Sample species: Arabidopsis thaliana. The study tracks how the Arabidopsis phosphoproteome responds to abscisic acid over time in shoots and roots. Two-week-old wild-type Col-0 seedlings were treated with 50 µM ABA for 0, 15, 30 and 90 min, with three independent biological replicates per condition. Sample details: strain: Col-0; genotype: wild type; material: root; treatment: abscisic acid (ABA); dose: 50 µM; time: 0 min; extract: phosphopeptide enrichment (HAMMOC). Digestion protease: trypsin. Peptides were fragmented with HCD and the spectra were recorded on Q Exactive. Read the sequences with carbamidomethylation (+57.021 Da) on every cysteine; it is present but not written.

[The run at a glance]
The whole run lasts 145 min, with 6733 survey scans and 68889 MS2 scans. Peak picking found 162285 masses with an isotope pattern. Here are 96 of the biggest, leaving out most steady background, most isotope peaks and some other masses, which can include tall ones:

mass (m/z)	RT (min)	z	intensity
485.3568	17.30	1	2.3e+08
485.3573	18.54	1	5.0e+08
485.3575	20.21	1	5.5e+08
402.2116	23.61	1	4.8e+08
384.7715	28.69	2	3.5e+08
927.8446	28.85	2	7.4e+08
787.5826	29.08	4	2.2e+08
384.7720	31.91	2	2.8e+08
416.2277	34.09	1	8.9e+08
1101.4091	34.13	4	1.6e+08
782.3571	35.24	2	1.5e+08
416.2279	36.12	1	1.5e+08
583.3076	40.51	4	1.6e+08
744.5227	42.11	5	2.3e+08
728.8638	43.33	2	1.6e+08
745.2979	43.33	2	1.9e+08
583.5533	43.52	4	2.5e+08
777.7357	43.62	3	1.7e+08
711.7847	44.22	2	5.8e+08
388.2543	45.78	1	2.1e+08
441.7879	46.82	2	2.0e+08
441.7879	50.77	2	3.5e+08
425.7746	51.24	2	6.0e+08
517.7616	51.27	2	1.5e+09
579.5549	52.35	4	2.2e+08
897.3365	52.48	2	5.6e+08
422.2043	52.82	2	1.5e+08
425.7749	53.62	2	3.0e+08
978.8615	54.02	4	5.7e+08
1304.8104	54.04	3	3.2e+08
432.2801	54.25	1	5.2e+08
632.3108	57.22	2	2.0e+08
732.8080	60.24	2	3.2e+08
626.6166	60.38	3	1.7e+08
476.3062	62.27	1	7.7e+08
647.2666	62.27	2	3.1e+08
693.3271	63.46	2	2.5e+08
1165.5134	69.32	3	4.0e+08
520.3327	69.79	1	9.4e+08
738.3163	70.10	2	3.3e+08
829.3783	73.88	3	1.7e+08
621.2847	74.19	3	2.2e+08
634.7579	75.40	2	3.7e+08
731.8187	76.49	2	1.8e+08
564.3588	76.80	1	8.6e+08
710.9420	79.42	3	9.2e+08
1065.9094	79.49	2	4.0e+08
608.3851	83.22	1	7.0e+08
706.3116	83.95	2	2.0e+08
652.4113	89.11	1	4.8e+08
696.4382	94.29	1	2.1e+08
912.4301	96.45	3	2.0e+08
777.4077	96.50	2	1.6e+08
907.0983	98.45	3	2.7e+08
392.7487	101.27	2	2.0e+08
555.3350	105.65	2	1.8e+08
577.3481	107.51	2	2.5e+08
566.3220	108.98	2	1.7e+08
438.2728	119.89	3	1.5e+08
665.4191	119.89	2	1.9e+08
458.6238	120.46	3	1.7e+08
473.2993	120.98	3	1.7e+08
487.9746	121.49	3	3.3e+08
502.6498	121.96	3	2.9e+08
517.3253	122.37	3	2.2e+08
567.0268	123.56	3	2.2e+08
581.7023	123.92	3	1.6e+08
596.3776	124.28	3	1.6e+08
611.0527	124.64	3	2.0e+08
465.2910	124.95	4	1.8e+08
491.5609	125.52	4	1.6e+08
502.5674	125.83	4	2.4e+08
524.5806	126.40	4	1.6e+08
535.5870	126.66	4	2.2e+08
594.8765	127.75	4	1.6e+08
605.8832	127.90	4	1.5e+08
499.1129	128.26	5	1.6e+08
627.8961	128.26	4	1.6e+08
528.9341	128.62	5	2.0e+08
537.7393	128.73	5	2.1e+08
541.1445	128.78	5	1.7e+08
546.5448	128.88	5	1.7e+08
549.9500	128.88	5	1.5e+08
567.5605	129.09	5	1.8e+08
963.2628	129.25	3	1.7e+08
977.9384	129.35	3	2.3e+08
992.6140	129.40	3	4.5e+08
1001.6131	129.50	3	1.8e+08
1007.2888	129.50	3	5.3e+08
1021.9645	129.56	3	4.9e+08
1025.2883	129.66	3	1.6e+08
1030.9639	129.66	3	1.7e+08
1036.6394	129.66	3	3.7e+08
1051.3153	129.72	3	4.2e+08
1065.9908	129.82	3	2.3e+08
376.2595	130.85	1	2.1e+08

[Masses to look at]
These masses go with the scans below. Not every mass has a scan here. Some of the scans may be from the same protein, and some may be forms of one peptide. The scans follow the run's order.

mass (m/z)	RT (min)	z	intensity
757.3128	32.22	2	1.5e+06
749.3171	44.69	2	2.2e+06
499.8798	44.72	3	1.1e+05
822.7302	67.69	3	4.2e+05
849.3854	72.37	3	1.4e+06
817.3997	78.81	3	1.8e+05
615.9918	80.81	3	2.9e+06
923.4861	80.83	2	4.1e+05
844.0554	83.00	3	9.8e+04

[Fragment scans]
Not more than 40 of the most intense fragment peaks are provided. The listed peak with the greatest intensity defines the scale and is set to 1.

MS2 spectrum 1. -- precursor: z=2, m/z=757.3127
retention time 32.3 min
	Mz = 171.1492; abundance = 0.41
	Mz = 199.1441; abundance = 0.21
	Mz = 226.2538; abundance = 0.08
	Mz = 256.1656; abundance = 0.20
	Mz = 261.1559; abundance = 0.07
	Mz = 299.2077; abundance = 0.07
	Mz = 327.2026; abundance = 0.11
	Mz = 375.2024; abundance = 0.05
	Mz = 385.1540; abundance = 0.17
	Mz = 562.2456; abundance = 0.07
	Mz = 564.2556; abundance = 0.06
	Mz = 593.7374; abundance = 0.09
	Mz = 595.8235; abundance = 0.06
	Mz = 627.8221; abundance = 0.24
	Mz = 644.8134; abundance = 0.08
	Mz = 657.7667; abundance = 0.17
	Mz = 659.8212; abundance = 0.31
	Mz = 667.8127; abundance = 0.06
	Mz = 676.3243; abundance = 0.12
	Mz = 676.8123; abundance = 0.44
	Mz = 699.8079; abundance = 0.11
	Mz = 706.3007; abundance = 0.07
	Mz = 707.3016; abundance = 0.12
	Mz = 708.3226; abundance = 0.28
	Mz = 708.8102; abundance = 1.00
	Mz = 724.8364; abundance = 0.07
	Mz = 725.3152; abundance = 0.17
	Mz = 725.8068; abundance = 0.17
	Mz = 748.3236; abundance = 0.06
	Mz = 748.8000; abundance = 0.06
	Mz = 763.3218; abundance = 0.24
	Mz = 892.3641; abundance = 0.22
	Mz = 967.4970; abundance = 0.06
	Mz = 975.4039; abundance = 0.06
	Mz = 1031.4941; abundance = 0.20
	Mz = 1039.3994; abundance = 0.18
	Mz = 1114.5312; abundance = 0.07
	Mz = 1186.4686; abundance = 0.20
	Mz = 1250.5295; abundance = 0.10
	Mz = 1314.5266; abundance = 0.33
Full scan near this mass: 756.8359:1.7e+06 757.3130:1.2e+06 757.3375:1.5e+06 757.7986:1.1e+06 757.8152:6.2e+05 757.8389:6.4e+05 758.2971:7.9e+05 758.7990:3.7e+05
First choice: GPM[Oxidation]T[Phospho]PEQLNM[Oxidation]QR (fairly high)
From: hypothetical protein (AN1_LOCUS26742, A0A654GF01)
What each peak is: 708.3226 precursor-H3PO4^2, 1031.4941 y(8), 385.1540 b(4)-H3PO4, 725.3152 precursor-CH4SO^2, 1114.5312 y(9)-H3PO4, 967.4970 y(8)-CH4SO, 564.2556 y(4), 748.8000 precursor-NH3^2
Looks chimeric with: VVGAFM[Oxidation]EGGSGDENK, charge 2, m/z 756.84; its peaks: 199.1441 b(2), 256.1656 b(3), 261.1559 y(2), 327.2026 b(4), 562.2456 y(5), 706.3007 y(7), 763.3218 y(8), 892.3641 y(9), 1039.3994 y(10), 1186.4686 y(11), 1314.5266 y(13)

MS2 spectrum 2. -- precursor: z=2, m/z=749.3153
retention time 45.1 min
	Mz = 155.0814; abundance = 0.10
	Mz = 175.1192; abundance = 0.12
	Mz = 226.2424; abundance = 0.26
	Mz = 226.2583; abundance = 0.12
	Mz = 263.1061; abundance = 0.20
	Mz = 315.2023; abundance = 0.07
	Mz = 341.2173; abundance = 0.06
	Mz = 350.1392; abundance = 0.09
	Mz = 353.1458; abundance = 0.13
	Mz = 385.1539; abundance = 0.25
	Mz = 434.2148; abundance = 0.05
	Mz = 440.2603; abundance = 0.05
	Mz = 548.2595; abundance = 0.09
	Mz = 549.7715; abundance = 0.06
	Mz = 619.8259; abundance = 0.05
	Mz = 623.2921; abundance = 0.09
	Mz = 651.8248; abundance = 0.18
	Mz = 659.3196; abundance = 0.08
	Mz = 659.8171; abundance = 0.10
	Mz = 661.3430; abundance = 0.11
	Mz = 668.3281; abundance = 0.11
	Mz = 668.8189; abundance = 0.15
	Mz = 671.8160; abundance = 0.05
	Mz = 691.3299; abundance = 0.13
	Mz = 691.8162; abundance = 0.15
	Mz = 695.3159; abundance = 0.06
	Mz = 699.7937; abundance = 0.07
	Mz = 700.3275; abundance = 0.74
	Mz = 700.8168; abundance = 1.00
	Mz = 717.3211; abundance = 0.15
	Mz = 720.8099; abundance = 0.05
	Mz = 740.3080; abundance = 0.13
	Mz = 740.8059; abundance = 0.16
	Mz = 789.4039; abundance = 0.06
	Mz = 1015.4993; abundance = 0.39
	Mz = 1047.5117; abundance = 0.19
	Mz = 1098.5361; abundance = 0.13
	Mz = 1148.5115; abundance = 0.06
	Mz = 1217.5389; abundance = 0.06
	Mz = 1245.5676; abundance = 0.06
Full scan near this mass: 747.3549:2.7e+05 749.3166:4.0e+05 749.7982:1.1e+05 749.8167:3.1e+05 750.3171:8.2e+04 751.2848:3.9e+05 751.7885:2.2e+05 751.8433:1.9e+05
First choice: GPM[Oxidation]T[Phospho]PEQLNMQR (high)
From: hypothetical protein (AN1_LOCUS26742, A0A654GF01)
What each peak is: 700.3275 precursor-H3PO4^2, 1015.4993 y(8), 385.1539 b(4)-H3PO4, 740.8059 precursor-NH3^2, 1098.5361 y(9)-H3PO4, 740.3080 precursor-H2O^2, 175.1192 y(1), 661.3430 y(5), 155.0814 b(2), 623.2921 y(10)-H3PO4^2, 548.2595 y(4), 1245.5676 y(10)-H3PO4, 789.4039 y(6), 549.7715 y(9)-H3PO4^2, 434.2148 y(3), 671.8160 y(11)-H3PO4^2, 720.8099 y(11)^2

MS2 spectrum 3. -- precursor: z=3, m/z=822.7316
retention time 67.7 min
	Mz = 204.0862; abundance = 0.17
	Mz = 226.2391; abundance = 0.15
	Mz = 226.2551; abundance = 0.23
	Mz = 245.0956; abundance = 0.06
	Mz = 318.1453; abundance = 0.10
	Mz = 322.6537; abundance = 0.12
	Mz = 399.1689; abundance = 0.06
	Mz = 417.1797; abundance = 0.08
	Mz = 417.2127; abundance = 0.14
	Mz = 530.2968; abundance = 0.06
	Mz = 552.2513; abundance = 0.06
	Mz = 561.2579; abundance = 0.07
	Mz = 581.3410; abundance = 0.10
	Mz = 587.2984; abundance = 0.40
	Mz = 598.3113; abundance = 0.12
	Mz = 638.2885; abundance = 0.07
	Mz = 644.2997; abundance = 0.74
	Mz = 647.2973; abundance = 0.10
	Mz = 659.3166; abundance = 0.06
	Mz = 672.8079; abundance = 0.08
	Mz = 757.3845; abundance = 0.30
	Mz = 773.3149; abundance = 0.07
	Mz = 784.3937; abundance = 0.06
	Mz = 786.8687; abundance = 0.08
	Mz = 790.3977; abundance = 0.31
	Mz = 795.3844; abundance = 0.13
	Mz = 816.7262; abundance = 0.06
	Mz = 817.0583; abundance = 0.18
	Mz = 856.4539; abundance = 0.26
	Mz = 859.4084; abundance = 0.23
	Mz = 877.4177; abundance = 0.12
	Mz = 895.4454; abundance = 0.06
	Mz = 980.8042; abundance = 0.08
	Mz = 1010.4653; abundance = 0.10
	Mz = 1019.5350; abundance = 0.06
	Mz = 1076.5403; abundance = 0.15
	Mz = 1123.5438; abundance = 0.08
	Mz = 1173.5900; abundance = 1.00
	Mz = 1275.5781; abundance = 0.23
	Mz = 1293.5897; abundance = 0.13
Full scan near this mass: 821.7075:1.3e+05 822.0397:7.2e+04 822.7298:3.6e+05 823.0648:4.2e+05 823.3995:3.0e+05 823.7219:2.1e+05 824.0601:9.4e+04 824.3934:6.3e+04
First choice: KLQQT[Phospho]PTPM[Oxidation]ATPGYVIPEENR (fairly high)
From: hypothetical protein (AN1_LOCUS26742, A0A654GF01)
What each peak is: 1173.5900 y(10), 644.2997 y(5), 587.2984 y(10)^2, 757.3845 y(6), 856.4539 y(7), 1275.5781 b(11)-H2O, 859.4084 b(7)-H2O, 817.0583 precursor-NH3^3, 1076.5403 y(9), 417.2127 int. PGYV, 795.3844 y(14)^2, 1293.5897 b(11), 877.4177 b(7), 598.3113 b(11)-H3PO4^2, 322.6537 y(5)^2, 318.1453 int. PGY, 647.2973 b(11)^2, 581.3410 b(5)-H3PO4, 417.1797 int. TPM[Oxidation]A, 786.8687 y(14)-NH3^2, 561.2579 b(9)^2, 638.2885 b(11)-H2O^2, 530.2968 int. PGYVI, 552.2513 b(9)-H2O^2, 245.0956 int. PM[Oxidation], 816.7262 precursor-H2O^3

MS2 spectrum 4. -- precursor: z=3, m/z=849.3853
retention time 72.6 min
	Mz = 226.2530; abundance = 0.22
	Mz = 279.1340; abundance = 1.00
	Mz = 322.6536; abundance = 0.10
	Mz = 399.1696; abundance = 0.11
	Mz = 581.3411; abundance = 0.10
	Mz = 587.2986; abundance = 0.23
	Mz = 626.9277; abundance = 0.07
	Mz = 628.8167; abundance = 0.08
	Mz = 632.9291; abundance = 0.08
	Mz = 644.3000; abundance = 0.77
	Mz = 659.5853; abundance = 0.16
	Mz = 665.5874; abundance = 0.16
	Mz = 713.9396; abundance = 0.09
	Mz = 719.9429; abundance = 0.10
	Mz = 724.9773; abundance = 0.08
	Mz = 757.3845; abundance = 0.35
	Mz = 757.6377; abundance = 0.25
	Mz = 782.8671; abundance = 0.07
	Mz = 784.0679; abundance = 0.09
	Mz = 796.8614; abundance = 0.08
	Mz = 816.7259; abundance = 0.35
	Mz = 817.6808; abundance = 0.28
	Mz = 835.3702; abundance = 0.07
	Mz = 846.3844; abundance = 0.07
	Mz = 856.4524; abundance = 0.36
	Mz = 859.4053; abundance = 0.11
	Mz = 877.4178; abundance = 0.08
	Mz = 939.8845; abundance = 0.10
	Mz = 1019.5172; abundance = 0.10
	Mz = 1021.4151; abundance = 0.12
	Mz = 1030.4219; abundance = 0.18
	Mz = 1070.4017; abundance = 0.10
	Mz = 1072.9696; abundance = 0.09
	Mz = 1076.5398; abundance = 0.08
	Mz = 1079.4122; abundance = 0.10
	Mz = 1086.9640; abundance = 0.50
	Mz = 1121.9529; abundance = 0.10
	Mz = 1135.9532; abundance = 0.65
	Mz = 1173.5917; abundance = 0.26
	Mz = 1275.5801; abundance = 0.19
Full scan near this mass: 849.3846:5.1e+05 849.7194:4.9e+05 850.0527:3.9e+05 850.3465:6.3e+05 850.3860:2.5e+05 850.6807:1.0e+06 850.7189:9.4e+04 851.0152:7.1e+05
Compared with scan 3, the neutral mass is about 79.96 Da heavier. Shared peaks include scan 3's b(7), y(5), y(5)^2, y(6), y(7), y(9), y(10) and y(10)^2. Moved by the same mass, divided by the ion's charge: that scan's y(14)^2 to 835.3702.
First choice: KLQQT[Phospho]PTPM[Oxidation]AT[Phospho]PGYVIPEENR (medium) / KLQQTPT[Phospho]PM[Oxidation]AT[Phospho]PGYVIPEENR (very low)
The site of the modification is ambiguous.
From: hypothetical protein (AN1_LOCUS26742, A0A654GF01)
What each peak is (top candidate): 644.3000 y(5), 856.4524 y(7), 757.3845 y(6), 816.7259 precursor-H3PO4^3, 1173.5917 y(10), 587.2986 y(10)^2, 1275.5801 b(11)-H3PO4, 859.4053 b(7)-H2O, 322.6536 y(5)^2, 1019.5172 y(8), 581.3411 b(5)-H3PO4, 1076.5398 y(9), 877.4178 b(7), 628.8167 y(11)-H3PO4^2, 796.8614 b(14)-H3PO4^2, 835.3702 y(14)^2

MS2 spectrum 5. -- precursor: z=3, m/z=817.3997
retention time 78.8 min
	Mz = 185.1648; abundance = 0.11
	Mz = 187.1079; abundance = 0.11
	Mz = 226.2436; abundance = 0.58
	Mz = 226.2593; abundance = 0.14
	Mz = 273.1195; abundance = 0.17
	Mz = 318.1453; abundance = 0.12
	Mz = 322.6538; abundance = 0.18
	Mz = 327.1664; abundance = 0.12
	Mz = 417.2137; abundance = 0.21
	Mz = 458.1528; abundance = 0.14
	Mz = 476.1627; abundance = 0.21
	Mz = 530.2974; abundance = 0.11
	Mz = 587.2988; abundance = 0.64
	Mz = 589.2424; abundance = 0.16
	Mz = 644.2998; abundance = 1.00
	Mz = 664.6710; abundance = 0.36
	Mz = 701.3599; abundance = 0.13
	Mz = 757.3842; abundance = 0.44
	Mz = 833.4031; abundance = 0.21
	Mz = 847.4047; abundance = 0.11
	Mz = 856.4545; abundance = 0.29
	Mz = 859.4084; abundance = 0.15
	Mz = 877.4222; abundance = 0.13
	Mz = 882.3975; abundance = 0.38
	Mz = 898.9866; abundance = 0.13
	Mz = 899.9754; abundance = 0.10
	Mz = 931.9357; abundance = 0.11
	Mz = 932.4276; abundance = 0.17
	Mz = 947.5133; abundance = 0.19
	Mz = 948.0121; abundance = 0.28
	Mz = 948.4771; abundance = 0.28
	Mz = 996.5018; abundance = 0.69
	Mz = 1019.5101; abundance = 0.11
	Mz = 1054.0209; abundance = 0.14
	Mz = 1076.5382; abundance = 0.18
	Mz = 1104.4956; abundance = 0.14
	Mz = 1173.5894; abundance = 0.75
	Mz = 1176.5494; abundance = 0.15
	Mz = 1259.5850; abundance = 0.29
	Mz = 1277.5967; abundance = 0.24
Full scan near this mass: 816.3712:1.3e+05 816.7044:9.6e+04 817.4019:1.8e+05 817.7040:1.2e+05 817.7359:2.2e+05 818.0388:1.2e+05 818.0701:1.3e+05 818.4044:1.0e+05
Against scan 3, the neutral mass is about 16.00 Da lighter. Recurring here: that scan's b(7), y(5), y(5)^2, y(6), y(7), y(9), y(10) and y(10)^2. Shifted by that mass: scan 3's b(11) to 1277.5967.
First choice: KLQQT[Phospho]PTPMATPGYVIPEENR (medium) / KLQQTPT[Phospho]PMATPGYVIPEENR (very low)
The site of the modification is ambiguous.
From: hypothetical protein (AN1_LOCUS26742, A0A654GF01)
What each peak is (top candidate): 644.2998 y(5), 1173.5894 y(10), 587.2988 y(10)^2, 757.3842 y(6), 1259.5850 b(11)-H2O, 856.4545 y(7), 1277.5967 b(11), 417.2137 int. PGYV, 1076.5382 y(9), 322.6538 y(5)^2, 859.4084 b(7)-H2O, 1176.5494 b(10), 877.4222 b(7), 318.1453 int. PGY, 327.1664 int. ATPG, 847.4047 b(15)^2, 530.2974 int. PGYVI, 1019.5101 y(8)

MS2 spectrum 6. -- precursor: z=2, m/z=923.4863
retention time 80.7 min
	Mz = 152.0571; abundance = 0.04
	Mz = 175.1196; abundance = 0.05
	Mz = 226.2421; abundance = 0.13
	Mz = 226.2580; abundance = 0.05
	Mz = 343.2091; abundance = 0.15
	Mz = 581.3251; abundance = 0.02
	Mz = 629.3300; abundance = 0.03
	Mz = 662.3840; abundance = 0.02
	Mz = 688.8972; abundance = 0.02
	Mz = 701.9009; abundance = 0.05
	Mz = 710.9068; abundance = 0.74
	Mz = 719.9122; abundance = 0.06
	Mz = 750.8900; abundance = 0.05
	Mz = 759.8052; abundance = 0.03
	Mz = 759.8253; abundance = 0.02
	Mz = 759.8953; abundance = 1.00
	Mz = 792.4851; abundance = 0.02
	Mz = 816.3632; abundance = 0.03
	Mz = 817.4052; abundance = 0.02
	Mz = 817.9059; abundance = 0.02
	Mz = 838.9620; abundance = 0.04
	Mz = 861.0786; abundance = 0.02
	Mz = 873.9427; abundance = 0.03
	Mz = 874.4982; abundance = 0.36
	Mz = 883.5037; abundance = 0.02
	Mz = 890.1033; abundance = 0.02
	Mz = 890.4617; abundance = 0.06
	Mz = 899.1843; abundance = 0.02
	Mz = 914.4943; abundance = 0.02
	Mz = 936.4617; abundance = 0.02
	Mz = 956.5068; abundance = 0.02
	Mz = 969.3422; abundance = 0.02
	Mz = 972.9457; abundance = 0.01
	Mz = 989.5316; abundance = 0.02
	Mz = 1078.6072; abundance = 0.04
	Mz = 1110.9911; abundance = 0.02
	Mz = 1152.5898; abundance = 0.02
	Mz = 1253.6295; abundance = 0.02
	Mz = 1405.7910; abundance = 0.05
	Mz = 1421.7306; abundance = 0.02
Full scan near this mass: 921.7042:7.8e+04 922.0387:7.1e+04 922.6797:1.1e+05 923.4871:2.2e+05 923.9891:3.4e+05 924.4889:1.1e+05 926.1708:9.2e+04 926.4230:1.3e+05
First choice: VLDPPATYVPIRT[Phospho]PAR (high)
From: hypothetical protein (AN1_LOCUS26742, A0A654GF01)
What each peak is: 759.8953 y(13)^2, 710.9068 y(13)-H3PO4^2, 874.4982 precursor-H3PO4^2, 343.2091 y(3), 890.4617 y(7), 750.8900 y(13)-H2O^2, 175.1196 y(1), 1405.7910 b(13)-H3PO4, 873.9427 y(15)^2, 629.3300 int. PPATYV, 792.4851 y(7)-H3PO4, 989.5316 y(8), 817.9059 y(14)^2 isotope, 662.3840 y(12)-H3PO4^2, 817.4052 y(14)^2, 1152.5898 y(9), 956.5068 b(9), 1421.7306 y(12), 914.4943 precursor-H2O^2, 1253.6295 y(10)

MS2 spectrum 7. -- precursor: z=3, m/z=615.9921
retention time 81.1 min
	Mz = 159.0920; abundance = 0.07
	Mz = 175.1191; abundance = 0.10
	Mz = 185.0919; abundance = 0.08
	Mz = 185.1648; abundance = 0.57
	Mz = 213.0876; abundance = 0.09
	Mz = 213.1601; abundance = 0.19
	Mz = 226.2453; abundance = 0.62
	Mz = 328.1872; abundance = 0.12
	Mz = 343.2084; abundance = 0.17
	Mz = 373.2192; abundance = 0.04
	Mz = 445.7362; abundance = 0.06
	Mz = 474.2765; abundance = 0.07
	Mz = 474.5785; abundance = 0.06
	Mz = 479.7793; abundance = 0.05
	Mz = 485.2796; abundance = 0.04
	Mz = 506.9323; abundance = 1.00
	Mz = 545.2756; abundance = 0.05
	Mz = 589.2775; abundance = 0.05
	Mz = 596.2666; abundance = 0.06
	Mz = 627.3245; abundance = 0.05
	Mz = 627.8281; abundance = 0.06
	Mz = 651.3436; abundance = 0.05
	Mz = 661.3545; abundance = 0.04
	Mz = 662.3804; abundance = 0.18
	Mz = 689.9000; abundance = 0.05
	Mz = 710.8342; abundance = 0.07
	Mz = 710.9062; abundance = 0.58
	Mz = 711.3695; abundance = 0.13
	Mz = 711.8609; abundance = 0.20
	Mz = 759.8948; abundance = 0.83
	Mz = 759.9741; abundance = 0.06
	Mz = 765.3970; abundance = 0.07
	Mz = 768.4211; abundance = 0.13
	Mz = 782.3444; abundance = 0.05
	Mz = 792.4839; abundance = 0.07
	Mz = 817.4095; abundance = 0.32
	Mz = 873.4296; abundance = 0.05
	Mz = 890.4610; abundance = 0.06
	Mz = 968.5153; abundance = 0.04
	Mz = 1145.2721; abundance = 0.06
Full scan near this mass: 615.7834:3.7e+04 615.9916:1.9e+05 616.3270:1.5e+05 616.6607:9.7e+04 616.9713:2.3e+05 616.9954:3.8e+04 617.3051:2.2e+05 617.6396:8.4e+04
The same neutral mass as scan 6, at another charge and at about the same time. The peaks in common include scan 6's y(1), y(3), y(7), y(13)^2 and y(14)^2.
First choice: VLDPPATYVPIRT[Phospho]PAR (fairly high)
From: hypothetical protein (AN1_LOCUS26742, A0A654GF01)
What each peak is: 506.9323 y(13)^3, 759.8948 y(13)^2, 710.9062 y(13)-H3PO4^2, 185.1648 a(2), 817.4095 y(14)^2, 213.1601 b(2), 662.3804 y(12)-H3PO4^2, 343.2084 y(3), 711.3695 y(12)^2, 768.4211 y(14)-H3PO4^2, 328.1872 b(3), 175.1191 y(1), 213.0876 int. DP, 185.0919 int. DP-CO, 792.4839 y(7)-H3PO4, 627.8281 y(10)^2 isotope, 890.4610 y(7), 445.7362 y(7)^2, 627.3245 y(10)^2, 873.4296 y(7)-NH3, 545.2756 y(14)^3

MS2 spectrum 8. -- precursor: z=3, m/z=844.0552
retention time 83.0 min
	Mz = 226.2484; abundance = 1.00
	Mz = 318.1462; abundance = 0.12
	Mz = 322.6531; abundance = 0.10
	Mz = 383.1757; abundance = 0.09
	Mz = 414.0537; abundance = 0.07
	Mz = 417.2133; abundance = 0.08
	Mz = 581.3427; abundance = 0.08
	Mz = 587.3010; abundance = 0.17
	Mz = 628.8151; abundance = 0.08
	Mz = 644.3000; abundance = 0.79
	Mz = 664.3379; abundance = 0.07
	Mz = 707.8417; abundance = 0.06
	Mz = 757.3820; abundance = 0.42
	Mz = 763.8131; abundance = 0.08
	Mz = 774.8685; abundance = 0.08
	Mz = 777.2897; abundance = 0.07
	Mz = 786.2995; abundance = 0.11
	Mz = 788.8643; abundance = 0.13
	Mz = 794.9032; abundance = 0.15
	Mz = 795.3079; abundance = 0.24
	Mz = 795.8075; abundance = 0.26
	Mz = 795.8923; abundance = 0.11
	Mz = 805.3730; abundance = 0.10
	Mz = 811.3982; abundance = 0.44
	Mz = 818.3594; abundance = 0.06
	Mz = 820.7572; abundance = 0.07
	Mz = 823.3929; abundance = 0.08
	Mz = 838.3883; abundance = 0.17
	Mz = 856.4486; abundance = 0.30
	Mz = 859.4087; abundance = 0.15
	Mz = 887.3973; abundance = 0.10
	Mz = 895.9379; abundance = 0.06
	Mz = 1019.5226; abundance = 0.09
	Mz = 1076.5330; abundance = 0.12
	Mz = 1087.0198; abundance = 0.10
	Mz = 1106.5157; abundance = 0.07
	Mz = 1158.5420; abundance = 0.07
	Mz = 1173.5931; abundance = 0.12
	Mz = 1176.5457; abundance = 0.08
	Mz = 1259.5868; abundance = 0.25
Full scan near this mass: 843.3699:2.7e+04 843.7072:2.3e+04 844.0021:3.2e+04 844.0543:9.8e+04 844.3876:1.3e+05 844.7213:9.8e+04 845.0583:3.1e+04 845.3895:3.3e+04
Relative to scan 3, this peptide measures about 63.97 Da heavier. Recurring here: that scan's y(5), y(5)^2, y(6), y(7), y(9), y(10) and y(10)^2.
First choice: KLQQT[Phospho]PTPMAT[Phospho]PGYVIPEENR (low) / KLQQT[Phospho]PT[Phospho]PMATPGYVIPEENR (very low) / KLQQTPT[Phospho]PMAT[Phospho]PGYVIPEENR (very low)
The site of the modification is ambiguous.
From: hypothetical protein (AN1_LOCUS26742, A0A654GF01)
What each peak is (top candidate): 644.3000 y(5), 811.3982 precursor-H3PO4^3, 757.3820 y(6), 856.4486 y(7), 1259.5868 b(11)-H3PO4, 838.3883 precursor-NH3^3, 587.3010 y(10)^2, 859.4087 b(7)-H2O, 788.8643 b(14)-H3PO4^2, 1076.5330 y(9), 318.1462 int. PGY, 1173.5931 y(10), 887.3973 b(15)^2, 322.6531 y(5)^2, 1019.5226 y(8), 628.8151 y(11)-H3PO4^2, 417.2133 int. PGYV, 581.3427 b(5)-H3PO4, 1176.5457 b(10), 664.3379 y(12)-H3PO4^2, 1158.5420 b(10)-H2O, 818.3594 y(14)-H2O^2

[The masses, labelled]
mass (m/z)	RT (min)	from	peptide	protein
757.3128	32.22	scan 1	GPM[Oxidation]T[Phospho]PEQLNM[Oxidation]QR	hypothetical protein (A0A654GF01)
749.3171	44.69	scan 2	GPM[Oxidation]T[Phospho]PEQLNMQR	hypothetical protein (A0A654GF01)
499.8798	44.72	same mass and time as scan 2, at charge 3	GPM[Oxidation]T[Phospho]PEQLNMQR	hypothetical protein (A0A654GF01)
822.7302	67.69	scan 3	KLQQT[Phospho]PTPM[Oxidation]ATPGYVIPEENR	hypothetical protein (A0A654GF01)
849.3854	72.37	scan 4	KLQQT[Phospho]PTPM[Oxidation]AT[Phospho]PGYVIPEENR (site uncertain)	hypothetical protein (A0A654GF01)
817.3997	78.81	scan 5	KLQQT[Phospho]PTPMATPGYVIPEENR (site uncertain)	hypothetical protein (A0A654GF01)
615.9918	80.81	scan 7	VLDPPATYVPIRT[Phospho]PAR	hypothetical protein (A0A654GF01)
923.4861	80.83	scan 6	VLDPPATYVPIRT[Phospho]PAR	hypothetical protein (A0A654GF01)
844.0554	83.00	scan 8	KLQQT[Phospho]PTPMAT[Phospho]PGYVIPEENR (site uncertain)	hypothetical protein (A0A654GF01)

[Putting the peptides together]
- Scans 1, 2, 3, 4, 5, 6, 7 and 8: 3 peptides of hypothetical protein (AN1_LOCUS26742, A0A654GF01). These scans cover residues 340-351 and 379-415 of its 1270 residues.